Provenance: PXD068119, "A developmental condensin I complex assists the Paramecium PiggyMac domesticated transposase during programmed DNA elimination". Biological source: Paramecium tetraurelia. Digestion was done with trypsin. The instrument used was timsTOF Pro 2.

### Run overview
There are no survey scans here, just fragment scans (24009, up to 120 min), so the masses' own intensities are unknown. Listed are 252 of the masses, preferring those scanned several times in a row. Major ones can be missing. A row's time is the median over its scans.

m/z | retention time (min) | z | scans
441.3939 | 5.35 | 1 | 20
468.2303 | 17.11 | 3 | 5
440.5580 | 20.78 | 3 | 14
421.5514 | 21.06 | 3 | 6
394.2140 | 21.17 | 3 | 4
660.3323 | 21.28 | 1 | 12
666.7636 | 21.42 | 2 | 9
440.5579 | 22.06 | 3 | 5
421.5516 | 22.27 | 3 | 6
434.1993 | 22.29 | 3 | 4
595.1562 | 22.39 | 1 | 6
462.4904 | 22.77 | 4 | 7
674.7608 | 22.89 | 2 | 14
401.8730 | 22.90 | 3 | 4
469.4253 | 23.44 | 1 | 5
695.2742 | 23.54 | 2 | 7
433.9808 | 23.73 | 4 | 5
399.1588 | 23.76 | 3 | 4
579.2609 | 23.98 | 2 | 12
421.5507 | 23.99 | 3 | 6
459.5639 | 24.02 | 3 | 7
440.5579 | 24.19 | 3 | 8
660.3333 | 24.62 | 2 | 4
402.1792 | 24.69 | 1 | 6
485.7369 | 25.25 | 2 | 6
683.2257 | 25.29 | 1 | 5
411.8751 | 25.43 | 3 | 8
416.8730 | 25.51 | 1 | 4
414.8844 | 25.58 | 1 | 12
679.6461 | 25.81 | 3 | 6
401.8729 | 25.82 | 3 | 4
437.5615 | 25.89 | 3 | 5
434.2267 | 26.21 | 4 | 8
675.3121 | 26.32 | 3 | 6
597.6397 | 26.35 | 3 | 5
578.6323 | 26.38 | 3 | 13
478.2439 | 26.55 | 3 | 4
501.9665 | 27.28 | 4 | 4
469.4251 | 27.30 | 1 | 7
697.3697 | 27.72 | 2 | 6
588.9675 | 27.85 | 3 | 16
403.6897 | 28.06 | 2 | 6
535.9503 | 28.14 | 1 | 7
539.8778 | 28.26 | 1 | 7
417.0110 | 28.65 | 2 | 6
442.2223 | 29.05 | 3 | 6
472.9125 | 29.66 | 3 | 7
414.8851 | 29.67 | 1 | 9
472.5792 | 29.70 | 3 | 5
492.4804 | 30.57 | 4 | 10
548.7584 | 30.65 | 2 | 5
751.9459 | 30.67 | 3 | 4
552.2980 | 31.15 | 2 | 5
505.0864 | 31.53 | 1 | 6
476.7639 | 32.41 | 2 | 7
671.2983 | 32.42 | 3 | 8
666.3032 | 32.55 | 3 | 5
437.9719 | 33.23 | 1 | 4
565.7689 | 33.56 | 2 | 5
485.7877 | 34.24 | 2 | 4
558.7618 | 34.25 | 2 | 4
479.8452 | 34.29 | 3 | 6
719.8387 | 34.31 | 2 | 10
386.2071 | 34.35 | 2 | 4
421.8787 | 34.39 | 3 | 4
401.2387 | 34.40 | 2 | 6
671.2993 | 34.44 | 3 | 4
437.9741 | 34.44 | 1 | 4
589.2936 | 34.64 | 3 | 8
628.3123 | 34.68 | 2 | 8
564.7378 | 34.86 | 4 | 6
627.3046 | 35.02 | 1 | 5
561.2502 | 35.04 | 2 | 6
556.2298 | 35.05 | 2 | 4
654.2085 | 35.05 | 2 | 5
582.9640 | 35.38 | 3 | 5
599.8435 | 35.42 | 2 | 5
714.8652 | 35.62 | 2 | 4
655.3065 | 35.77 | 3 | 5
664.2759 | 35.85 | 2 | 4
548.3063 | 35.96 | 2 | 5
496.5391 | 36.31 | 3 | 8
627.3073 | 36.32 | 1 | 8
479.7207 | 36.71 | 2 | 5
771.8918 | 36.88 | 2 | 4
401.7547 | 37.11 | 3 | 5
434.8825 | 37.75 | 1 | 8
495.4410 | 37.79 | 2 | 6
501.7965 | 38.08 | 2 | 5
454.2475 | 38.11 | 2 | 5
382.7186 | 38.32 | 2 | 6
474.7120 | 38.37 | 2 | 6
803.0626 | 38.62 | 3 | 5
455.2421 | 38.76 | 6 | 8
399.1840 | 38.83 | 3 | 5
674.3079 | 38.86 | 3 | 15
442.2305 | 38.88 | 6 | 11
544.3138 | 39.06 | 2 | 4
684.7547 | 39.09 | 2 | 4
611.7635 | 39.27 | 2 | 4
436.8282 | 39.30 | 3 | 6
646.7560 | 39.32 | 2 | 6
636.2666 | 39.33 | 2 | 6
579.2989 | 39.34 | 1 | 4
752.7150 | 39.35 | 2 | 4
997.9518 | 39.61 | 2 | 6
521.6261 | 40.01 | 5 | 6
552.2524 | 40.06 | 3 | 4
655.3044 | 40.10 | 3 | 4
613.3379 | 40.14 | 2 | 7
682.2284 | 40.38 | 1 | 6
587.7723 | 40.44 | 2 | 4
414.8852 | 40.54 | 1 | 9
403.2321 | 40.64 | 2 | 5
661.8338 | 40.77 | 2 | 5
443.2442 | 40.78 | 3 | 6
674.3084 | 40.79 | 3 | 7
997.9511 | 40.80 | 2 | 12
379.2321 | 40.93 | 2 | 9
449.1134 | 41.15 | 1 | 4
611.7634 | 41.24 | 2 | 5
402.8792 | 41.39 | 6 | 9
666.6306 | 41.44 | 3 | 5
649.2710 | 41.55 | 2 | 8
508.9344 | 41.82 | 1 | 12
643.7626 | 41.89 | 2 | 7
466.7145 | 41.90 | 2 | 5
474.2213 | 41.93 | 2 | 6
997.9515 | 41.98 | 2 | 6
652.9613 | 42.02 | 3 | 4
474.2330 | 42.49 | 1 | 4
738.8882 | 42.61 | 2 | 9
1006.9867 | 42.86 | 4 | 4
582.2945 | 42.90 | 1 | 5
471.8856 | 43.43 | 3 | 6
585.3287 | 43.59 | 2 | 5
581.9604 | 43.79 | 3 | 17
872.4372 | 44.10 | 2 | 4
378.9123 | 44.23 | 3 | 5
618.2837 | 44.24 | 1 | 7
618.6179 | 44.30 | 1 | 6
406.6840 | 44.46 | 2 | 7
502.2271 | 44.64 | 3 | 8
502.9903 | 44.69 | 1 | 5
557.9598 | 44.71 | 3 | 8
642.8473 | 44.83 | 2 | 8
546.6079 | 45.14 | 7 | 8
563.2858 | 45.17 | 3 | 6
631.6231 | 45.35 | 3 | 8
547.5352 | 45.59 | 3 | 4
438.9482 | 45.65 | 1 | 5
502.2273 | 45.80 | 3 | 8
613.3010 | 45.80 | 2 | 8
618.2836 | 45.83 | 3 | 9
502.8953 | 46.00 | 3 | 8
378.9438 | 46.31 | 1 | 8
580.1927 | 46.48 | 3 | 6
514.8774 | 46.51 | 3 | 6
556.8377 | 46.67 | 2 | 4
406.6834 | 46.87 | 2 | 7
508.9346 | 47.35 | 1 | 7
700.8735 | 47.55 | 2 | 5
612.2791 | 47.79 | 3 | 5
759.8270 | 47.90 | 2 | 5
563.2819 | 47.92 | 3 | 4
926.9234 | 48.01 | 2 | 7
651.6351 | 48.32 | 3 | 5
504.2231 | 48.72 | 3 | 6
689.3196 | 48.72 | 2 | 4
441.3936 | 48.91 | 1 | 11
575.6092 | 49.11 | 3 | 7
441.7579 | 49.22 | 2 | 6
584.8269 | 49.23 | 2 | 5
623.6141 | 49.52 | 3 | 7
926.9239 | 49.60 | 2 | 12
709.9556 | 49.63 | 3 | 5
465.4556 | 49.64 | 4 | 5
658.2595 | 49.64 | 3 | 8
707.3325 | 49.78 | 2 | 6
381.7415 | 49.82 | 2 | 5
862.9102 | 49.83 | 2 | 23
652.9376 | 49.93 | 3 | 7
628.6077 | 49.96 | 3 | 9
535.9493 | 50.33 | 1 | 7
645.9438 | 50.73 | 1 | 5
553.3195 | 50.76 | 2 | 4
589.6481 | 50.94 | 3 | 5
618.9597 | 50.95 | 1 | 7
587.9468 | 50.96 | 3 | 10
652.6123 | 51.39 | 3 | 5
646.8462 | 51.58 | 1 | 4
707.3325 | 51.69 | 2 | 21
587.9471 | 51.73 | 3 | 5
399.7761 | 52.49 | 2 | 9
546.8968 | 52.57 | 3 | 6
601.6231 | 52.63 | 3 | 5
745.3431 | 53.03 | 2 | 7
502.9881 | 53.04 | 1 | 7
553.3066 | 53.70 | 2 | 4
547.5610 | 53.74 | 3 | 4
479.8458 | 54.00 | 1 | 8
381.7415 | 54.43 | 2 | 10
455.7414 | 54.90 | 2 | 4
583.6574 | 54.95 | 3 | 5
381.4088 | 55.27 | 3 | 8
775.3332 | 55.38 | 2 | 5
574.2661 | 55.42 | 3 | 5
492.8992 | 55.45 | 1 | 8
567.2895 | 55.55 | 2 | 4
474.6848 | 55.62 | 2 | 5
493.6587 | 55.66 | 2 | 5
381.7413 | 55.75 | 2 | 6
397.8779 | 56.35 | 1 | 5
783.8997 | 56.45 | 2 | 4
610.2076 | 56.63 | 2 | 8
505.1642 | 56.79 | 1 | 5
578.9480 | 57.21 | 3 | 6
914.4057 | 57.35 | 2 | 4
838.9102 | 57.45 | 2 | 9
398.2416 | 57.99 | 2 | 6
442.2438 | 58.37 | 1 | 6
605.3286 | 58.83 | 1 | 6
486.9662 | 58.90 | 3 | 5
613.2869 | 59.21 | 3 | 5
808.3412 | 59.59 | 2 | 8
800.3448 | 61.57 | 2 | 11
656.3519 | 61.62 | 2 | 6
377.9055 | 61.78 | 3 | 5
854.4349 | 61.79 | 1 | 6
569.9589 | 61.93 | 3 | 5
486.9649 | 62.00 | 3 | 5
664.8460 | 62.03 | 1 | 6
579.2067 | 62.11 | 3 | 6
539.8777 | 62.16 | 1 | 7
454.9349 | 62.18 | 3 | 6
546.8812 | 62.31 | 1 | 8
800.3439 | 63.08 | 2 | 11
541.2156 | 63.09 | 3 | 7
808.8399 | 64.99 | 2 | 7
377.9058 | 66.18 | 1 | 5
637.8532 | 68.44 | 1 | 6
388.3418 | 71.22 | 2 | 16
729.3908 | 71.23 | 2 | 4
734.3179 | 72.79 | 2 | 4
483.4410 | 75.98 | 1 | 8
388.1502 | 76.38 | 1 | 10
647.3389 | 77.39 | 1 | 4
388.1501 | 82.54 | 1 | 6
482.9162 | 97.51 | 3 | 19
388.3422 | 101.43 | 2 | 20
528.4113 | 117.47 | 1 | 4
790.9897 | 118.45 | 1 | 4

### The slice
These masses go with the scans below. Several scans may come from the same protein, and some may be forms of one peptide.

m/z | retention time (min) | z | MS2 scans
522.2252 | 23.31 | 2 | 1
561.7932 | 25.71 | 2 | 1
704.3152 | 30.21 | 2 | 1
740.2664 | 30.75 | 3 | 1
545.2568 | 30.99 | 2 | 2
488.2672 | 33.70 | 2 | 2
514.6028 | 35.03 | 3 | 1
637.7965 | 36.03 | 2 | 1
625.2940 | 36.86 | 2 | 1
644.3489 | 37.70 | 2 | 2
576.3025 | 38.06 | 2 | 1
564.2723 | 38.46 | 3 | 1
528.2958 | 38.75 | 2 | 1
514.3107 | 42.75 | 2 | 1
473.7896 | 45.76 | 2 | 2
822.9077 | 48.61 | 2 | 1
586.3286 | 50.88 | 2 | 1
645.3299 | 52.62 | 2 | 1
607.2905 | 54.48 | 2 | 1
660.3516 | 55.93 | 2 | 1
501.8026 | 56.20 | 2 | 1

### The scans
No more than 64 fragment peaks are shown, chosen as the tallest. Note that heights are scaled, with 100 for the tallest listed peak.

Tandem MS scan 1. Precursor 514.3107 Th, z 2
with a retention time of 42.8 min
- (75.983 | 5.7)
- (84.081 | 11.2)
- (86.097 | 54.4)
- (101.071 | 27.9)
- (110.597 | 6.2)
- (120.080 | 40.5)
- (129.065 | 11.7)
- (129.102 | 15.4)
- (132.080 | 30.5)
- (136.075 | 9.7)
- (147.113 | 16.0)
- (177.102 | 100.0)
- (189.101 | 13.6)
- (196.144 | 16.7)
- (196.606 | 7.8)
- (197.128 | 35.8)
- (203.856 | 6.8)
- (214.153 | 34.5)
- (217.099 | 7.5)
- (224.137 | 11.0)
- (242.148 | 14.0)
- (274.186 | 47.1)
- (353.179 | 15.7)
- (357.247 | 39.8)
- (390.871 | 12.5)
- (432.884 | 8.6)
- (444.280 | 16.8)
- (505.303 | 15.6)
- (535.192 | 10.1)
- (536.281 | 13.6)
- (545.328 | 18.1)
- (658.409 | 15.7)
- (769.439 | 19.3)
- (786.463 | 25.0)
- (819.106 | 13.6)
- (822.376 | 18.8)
Peptide call: QIQLTSPIK 98%
From: Uncharacterized protein (GSPATT00024842001, A0E9Z4)
Fragment ions: 86.097 L/I immonium | 357.247 y3 | 214.153 a2 | 101.071 a1 | 786.463 y7 | 769.439 y7-NH3 | 545.328 y5 | 444.280 y4 | 147.113 y1 | 353.179 b3-NH3 | 658.409 y6 | 505.303 p-H2O++ | 129.102 y1-H2O | 242.148 b2 | 84.081 K-NH3 immonium | 224.137 b2-H2O

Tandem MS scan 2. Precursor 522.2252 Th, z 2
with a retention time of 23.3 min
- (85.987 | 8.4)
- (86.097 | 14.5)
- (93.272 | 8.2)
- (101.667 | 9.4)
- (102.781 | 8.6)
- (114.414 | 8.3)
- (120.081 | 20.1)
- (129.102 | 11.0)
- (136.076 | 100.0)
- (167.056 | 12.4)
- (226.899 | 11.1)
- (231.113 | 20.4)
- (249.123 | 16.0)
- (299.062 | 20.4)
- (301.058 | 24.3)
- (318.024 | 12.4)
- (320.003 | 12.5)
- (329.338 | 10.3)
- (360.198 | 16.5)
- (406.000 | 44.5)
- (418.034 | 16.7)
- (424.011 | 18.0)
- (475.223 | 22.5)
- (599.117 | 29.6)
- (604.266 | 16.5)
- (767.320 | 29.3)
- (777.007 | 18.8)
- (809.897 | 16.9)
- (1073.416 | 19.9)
Peptide call: EFYEDANR 99%
From: Small ribosomal subunit protein eS1 (GSPATT00035275001, A0C5S9)
Fragment ions: 136.076 Y immonium | 767.320 y6 | 475.223 y4 | 120.081 F immonium | 360.198 y3 | 604.266 y5 | 249.123 a2

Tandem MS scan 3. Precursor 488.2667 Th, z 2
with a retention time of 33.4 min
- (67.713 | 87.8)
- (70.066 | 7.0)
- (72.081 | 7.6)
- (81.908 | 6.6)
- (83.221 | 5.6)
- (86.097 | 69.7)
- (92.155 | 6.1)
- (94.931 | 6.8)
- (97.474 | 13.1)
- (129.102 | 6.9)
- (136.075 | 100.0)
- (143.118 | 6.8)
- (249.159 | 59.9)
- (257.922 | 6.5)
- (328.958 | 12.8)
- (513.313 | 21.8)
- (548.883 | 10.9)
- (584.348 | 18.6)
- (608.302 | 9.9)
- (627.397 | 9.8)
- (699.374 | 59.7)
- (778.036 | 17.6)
Peptide call: YLDAPIQR 90%
From: a variant or close relative of Pyruvate dehydrogenase E1 component subunit beta (GSPATT00032874001, A0BWV5)
Fragment ions: 136.075 Y immonium | 86.097 L/I immonium | 249.159 a2 | 699.374 y6 | 513.313 y4 | 584.348 y5 | 70.066 P immonium

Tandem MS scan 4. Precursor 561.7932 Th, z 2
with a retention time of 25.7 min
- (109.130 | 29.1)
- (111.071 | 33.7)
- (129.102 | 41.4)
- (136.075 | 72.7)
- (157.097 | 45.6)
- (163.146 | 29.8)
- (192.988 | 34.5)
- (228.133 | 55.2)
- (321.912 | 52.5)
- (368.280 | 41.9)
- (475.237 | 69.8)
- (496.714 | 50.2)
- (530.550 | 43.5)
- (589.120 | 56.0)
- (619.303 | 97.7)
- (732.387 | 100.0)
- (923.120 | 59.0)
Peptide call: VGAYIGSADAAK 90%
From: LamG-like jellyroll fold domain-containing protein (GSPATT00002468001, A0DH22)
Fragment ions: 732.387 y8 | 619.303 y7 | 136.075 Y immonium | 475.237 y10-NH3++ | 228.133 b3 | 157.097 b2 | 129.102 a2

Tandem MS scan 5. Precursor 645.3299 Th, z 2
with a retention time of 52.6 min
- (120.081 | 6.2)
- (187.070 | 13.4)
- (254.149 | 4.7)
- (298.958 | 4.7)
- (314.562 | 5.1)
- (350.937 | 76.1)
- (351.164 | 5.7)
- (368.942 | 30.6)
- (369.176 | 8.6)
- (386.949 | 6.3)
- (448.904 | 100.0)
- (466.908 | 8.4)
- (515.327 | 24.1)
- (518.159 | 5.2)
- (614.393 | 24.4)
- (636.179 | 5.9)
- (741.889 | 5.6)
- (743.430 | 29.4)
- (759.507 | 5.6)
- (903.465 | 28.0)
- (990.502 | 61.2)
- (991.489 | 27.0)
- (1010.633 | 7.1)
Peptide call: EGISC(cam)EVINLR 99%
From: Pyruvate dehydrogenase E1 component subunit beta (GSPATT00032874001, A0BWV5)
Fragment ions: 990.502 y8 | 743.430 y6 | 903.465 y7 | 614.393 y5 | 515.327 y4 | 187.070 b2 | 369.176 b4-H2O

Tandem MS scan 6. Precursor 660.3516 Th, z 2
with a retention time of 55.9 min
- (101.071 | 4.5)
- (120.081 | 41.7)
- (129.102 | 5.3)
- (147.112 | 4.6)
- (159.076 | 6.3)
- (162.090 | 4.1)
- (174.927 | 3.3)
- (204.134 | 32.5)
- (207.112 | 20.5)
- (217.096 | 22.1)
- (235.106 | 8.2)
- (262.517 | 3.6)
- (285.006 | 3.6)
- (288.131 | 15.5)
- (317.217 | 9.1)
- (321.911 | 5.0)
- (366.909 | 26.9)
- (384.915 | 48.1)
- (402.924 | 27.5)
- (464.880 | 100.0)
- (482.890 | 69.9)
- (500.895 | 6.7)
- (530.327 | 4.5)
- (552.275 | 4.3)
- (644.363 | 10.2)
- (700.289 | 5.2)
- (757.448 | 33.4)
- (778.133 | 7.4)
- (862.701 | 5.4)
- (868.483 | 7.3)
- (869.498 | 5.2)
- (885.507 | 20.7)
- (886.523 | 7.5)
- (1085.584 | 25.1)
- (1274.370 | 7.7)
Peptide call: FSAEQLNNVLGK 99%
From: Trichocyst matrix protein (GSPATT00007520001, A0CH13)
Fragment ions: 120.081 F immonium | 757.448 y7 | 204.134 y2 | 1085.584 y10 | 217.096 b2-H2O | 885.507 y8 | 207.112 a2 | 288.131 b3-H2O | 644.363 y6 | 317.217 y3 | 235.106 b2 | 868.483 y8-NH3 | 159.076 internal SA | 129.102 y1-H2O | 147.112 y1 | 530.327 y5 | 101.071 Q immonium

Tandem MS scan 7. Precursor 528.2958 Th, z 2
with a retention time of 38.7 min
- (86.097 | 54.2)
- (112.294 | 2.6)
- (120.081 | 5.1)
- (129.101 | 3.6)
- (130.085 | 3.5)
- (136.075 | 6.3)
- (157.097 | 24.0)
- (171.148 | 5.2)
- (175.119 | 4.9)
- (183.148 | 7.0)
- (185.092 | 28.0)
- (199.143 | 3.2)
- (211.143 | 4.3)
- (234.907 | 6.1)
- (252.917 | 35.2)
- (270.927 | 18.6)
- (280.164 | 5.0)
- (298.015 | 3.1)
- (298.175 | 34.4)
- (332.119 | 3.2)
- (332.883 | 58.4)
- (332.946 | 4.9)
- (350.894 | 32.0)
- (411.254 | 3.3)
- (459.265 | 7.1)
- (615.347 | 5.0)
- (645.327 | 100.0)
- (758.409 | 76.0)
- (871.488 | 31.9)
Peptide call: SPLLGEGNLR 99%
From: Phosphofructokinase domain-containing protein (GSPATT00038694001, A0CLV2)
Fragment ions: 645.327 y6 | 758.409 y7 | 86.097 L/I immonium | 298.175 b3 | 871.488 y8 | 185.092 b2 | 157.097 a2 | 459.265 y4 | 183.148 internal PL-CO | 280.164 b3-H2O | 175.119 y1 | 211.143 internal PL | 411.254 b4

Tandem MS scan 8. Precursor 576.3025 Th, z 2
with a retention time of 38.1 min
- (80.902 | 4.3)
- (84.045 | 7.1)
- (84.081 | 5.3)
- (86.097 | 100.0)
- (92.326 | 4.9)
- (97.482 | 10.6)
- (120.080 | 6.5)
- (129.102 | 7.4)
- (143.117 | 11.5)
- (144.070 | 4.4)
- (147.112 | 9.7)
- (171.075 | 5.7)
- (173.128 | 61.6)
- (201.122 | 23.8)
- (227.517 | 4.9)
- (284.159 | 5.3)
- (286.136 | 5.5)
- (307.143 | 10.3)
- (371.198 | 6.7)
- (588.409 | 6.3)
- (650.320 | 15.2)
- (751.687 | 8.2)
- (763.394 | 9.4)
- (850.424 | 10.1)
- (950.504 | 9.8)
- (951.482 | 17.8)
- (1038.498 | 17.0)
Peptide call: ISTSIETLC(cam)K 99%
From: Casein kinase I (GSPATT00037129001, A0CC28)
Fragment ions: 86.097 L/I immonium | 173.128 a2 | 201.122 b2 | 951.482 y8 | 1038.498 y9 | 650.320 y5 | 307.143 y2 | 850.424 y7 | 147.112 y1 | 763.394 y6 | 129.102 y1-H2O | 84.045 E-H2O immonium | 371.198 b4-H2O | 284.159 b3-H2O | 84.081 K-NH3 immonium

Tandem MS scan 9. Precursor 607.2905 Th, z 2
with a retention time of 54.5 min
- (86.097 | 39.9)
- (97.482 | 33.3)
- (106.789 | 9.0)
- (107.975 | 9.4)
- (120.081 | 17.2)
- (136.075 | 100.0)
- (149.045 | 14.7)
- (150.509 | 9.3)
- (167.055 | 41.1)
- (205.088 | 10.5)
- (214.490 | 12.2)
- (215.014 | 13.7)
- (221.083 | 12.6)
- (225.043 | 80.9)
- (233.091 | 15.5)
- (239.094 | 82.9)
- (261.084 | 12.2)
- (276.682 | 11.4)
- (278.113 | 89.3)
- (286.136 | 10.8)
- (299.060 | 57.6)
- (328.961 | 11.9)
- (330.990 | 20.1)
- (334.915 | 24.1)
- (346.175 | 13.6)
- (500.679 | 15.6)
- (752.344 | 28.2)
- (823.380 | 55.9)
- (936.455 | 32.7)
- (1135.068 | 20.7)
Peptide call: YNIADDDFIK 90%
From: Jacalin-type lectin domain-containing protein (GSPATT00005753001, A0BVE0)
Fragment ions: 136.075 Y immonium | 278.113 b2 | 823.380 y7 | 86.097 L/I immonium | 936.455 y8 | 752.344 y6 | 120.081 F immonium | 261.084 b2-NH3

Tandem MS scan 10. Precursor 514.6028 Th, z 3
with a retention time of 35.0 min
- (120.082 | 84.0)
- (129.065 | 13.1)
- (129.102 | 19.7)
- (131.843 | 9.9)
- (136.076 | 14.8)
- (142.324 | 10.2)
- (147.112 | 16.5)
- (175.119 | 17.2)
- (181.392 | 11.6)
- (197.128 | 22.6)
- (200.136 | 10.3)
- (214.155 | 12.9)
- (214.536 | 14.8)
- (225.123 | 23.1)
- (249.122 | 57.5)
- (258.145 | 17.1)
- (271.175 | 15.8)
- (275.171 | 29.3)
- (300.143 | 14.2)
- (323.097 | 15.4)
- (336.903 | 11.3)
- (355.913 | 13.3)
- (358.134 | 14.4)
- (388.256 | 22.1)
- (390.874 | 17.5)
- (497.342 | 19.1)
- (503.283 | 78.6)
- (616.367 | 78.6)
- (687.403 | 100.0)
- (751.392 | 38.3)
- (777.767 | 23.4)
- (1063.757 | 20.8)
Peptide call: QLQDNQQALDLQK 99%
From: Trichocyst matrix protein (GSPATT00007520001, A0CH13)
Fragment ions: 687.403 y6 | 503.283 y4 | 616.367 y5 | 275.171 y2 | 225.123 b2-NH3 | 388.256 y3 | 129.102 y1-H2O | 258.145 y2-NH3 | 147.112 y1 | 358.134 internal QDN | 214.155 a2

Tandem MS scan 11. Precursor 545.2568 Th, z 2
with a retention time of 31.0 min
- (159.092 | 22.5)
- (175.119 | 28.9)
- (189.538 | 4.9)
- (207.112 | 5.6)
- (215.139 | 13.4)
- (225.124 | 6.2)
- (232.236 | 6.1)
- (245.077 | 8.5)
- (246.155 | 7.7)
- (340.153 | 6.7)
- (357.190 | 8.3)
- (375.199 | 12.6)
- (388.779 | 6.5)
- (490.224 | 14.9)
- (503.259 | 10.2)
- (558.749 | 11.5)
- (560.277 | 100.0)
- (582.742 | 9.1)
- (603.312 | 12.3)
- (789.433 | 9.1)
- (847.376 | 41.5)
Peptide call: EIDELDAER 99%
From: Trichocyst matrix protein (GSPATT00018277001, A0DLZ2)
Fragment ions: 847.376 y7 | 175.119 y1 | 490.224 y4 | 215.139 a2 | 375.199 y3 | 603.312 y5 | 245.077 internal DE | 357.190 y3-H2O | 340.153 b3-H2O | 225.124 b2-H2O

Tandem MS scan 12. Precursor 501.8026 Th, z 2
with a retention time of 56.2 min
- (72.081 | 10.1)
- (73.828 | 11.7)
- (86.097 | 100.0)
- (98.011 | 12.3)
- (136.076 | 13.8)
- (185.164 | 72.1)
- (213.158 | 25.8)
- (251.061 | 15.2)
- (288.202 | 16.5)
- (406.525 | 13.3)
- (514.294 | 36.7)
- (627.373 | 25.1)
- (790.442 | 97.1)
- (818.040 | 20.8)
Peptide call: IVYIPEIR 99%
From: Phospholipid scramblase (GSPATT00023734001, A0E6T9)
Fragment ions: 86.097 L/I immonium | 790.442 y6 | 185.164 a2 | 514.294 y4 | 213.158 b2 | 627.373 y5 | 288.202 y2 | 136.076 Y immonium | 72.081 V immonium

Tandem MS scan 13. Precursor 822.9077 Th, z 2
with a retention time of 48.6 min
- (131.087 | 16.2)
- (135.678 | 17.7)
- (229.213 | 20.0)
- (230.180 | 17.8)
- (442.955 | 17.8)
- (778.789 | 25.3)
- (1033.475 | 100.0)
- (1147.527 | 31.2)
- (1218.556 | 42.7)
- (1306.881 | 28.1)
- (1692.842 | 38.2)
Peptide call: ALLEANPDLDSETTR 60%
From: Uncharacterized protein (GSPATT00002891001, A0DR23), if the peptide is right
Fragment ions: 1033.475 y9 | 1218.556 y11 | 1147.527 y10

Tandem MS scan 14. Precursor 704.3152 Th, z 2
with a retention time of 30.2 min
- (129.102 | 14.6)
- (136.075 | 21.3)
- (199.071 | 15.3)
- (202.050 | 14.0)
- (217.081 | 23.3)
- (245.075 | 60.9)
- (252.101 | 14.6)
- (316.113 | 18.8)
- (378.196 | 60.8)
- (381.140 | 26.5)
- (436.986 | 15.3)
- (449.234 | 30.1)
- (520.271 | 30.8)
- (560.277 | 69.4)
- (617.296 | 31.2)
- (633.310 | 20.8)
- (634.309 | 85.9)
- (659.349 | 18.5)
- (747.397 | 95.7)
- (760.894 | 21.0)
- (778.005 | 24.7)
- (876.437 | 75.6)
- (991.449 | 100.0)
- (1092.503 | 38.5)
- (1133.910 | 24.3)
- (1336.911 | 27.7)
Peptide call: EDATDELNAASSGK 99%
From: Trichocyst matrix protein (GSPATT00007520001, A0CH13)
Fragment ions: 991.449 y10 | 747.397 y8 | 634.309 y7 | 876.437 y9 | 245.075 b2 | 378.196 y4 | 1092.503 y11 | 617.296 y7-NH3 | 520.271 y6 | 449.234 y5 | 217.081 a2 | 316.113 b3 | 129.102 y1-H2O

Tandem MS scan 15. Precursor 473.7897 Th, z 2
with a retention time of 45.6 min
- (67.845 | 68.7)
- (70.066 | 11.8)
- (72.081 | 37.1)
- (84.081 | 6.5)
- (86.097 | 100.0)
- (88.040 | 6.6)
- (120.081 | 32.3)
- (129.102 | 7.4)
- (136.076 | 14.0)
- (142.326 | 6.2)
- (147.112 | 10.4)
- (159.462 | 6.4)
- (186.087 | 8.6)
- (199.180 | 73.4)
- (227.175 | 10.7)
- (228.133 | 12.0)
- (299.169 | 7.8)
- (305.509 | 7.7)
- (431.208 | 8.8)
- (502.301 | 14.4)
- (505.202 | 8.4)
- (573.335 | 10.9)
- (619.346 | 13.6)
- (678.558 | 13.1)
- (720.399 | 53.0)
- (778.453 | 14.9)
Peptide call: IIFAGQIGK 95%
From: Ribokinase (GSPATT00018377001, A0DM92)
Fragment ions: 86.097 L/I immonium | 199.180 a2 | 720.399 y7 | 120.081 F immonium | 502.301 b5 | 573.335 y6 | 227.175 b2 | 147.112 y1 | 186.087 internal GQ | 299.169 internal GQI | 129.102 y1-H2O | 84.081 K-NH3 immonium

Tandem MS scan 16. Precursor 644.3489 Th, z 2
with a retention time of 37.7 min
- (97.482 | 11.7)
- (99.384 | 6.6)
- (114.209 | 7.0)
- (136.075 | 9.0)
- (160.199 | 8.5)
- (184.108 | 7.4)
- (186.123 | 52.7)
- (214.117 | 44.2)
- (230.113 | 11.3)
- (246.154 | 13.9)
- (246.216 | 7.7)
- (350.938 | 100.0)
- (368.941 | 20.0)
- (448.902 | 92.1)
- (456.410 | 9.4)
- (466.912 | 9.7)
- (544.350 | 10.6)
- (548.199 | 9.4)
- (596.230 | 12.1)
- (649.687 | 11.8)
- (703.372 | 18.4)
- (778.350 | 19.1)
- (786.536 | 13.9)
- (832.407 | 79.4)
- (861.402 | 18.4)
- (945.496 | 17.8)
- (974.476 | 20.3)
Peptide call: QTLIETQVEAR 99%
From: Small ribosomal subunit protein eS1 (GSPATT00035275001, A0C5S9)
Fragment ions: 832.407 y7 | 703.372 y6 | 945.496 y8 | 246.154 y2 | 230.113 b2

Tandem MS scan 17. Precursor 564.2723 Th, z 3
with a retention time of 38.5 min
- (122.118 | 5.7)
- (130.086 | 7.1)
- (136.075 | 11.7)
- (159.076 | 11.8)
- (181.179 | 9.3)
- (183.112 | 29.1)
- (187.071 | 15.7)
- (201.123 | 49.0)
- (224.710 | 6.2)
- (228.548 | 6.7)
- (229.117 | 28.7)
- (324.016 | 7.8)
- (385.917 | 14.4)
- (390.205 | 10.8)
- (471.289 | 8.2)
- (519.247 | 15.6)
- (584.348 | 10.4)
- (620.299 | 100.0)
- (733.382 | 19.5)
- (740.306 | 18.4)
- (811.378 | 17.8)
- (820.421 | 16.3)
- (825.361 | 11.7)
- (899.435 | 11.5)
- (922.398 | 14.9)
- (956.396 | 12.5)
Peptide call: EVDYHNISITENTR 90%
From: phosphoenolpyruvate carboxykinase (ATP) (GSPATT00015873001, A0DD97)
Fragment ions: 620.299 y5 | 201.123 a2 | 229.117 b2 | 733.382 y6 | 740.306 b6-H2O | 820.421 y7 | 519.247 y4 | 136.075 Y immonium | 390.205 y3

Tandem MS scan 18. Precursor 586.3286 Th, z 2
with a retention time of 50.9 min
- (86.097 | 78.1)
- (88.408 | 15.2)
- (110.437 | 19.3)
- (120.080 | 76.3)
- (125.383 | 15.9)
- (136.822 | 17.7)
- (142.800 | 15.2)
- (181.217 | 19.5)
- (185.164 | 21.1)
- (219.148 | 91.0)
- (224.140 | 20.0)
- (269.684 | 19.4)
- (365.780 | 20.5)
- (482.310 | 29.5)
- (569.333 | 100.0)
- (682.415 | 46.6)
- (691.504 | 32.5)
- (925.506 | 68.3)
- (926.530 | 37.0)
Peptide call: FVNELSPIPR 80%
From: LamG-like jellyroll fold domain-containing protein (GSPATT00002468001, A0DH22), if the peptide is right
Fragment ions: 569.333 y5 | 219.148 a2 | 86.097 L/I immonium | 120.080 F immonium | 925.506 y8 | 682.415 y6 | 482.310 y4

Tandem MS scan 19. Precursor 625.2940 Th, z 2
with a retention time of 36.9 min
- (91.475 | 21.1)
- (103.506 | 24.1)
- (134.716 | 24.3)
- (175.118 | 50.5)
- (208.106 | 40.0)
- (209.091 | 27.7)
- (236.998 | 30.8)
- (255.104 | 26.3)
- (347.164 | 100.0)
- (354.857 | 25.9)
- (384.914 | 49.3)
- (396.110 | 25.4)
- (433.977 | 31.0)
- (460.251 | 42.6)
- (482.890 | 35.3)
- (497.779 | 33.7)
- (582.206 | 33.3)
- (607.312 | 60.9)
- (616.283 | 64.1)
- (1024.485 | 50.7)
Peptide call: QPSTDNFLGDR 99%
From: LamG-like jellyroll fold domain-containing protein (GSPATT00002468001, A0DH22)
Fragment ions: 347.164 y3 | 616.283 p-H2O++ | 607.312 y5 | 1024.485 y9 | 175.118 y1 | 460.251 y4 | 208.106 b2-H2O | 209.091 b2-NH3

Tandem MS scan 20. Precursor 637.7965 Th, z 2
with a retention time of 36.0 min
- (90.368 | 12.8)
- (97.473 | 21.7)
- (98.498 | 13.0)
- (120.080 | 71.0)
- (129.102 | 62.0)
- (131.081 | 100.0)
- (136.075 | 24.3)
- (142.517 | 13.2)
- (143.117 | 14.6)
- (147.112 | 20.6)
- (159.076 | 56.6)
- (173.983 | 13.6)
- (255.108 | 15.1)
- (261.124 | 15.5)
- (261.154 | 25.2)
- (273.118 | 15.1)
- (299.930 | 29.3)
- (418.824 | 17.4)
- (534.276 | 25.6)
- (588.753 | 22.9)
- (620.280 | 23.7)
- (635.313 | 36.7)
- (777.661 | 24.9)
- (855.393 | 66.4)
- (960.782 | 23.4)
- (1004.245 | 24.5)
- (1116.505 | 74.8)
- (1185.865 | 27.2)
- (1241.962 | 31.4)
Peptide call: SAGGFGYTC(cam)INK 99%
From: Small ribosomal subunit protein eS1 (GSPATT00035275001, A0C5S9)
Fragment ions: 131.081 a2 | 1116.505 y10 | 120.080 F immonium | 855.393 y7 | 129.102 y1-H2O | 159.076 b2 | 635.313 y5 | 261.154 y2 | 136.075 Y immonium | 147.112 y1 | 255.108 b4-H2O | 273.118 b4

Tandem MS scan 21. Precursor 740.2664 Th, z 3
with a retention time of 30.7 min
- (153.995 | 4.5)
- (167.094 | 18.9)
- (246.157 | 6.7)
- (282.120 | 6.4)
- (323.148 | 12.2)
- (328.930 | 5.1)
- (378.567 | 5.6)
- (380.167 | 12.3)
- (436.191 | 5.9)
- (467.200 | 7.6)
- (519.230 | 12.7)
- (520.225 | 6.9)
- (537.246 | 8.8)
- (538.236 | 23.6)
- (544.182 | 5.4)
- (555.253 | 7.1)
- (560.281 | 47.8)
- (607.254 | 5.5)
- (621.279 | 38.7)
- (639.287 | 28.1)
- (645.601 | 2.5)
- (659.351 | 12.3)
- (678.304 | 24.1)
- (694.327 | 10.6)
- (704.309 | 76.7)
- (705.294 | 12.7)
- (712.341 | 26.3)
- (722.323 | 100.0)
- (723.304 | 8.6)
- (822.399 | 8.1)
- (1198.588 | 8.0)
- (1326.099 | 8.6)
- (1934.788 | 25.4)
Peptide call: unknown

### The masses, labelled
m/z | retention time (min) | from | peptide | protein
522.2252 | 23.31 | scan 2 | EFYEDANR | Small ribosomal subunit protein eS1 (A0C5S9)
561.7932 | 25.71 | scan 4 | VGAYIGSADAAK | LamG-like jellyroll fold domain-containing protein (A0DH22)
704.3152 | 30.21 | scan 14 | EDATDELNAASSGK | Trichocyst matrix protein (A0CH13)
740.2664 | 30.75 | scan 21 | unassigned | -
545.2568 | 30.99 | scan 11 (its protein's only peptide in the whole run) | EIDELDAER | Trichocyst matrix protein (A0DLZ2) (rests on one peptide)
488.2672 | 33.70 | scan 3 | YLDAPIQR | a variant or close relative of Pyruvate dehydrogenase E1 component subunit beta (A0BWV5)
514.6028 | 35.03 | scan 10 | QLQDNQQALDLQK | Trichocyst matrix protein (A0CH13)
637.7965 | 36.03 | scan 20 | SAGGFGYTC(cam)INK | Small ribosomal subunit protein eS1 (A0C5S9)
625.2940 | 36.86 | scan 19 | QPSTDNFLGDR | LamG-like jellyroll fold domain-containing protein (A0DH22)
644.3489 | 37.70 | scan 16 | QTLIETQVEAR | Small ribosomal subunit protein eS1 (A0C5S9)
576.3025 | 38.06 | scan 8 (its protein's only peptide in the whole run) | ISTSIETLC(cam)K | Casein kinase I (A0CC28) (rests on one peptide)
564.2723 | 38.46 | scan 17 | EVDYHNISITENTR | phosphoenolpyruvate carboxykinase (ATP) (A0DD97)
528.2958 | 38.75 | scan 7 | SPLLGEGNLR | Phosphofructokinase domain-containing protein (A0CLV2)
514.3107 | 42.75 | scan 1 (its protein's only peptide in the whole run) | QIQLTSPIK | Uncharacterized protein (A0E9Z4) (rests on one peptide)
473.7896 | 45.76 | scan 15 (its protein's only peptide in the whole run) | IIFAGQIGK | Ribokinase (A0DM92) (rests on one peptide)
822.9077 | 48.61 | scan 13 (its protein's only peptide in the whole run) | ALLEANPDLDSETTR (uncertain) | Uncharacterized protein (A0DR23), if the peptide is right (rests on one peptide)
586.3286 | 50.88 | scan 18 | FVNELSPIPR (uncertain) | LamG-like jellyroll fold domain-containing protein (A0DH22), if the peptide is right
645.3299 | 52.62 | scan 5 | EGISC(cam)EVINLR | Pyruvate dehydrogenase E1 component subunit beta (A0BWV5)
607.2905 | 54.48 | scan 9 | YNIADDDFIK | Jacalin-type lectin domain-containing protein (A0BVE0)
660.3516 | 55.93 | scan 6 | FSAEQLNNVLGK | Trichocyst matrix protein (A0CH13)
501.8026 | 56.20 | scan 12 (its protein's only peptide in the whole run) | IVYIPEIR | Phospholipid scramblase (A0E6T9) (rests on one peptide)

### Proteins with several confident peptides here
- Scans 2, 16 and 20: 3 peptides of Small ribosomal subunit protein eS1 (GSPATT00035275001, A0C5S9). These scans cover residues 37-48, 117-127 and 229-236 of its 271 residues.
- Scans 3 and 5: 2 peptides of Pyruvate dehydrogenase E1 component subunit beta (GSPATT00032874001, A0BWV5) or of its close relatives.
- Scans 4 and 19: 2 peptides of LamG-like jellyroll fold domain-containing protein (GSPATT00002468001, A0DH22). These scans cover residues 368-379 and 877-887 of its 4607 residues. Scan 18 may belong here too.
- Scans 6, 10 and 14: 3 peptides of Trichocyst matrix protein (GSPATT00007520001, A0CH13). These scans cover residues 214-225, 275-287 and 291-304 of its 356 residues.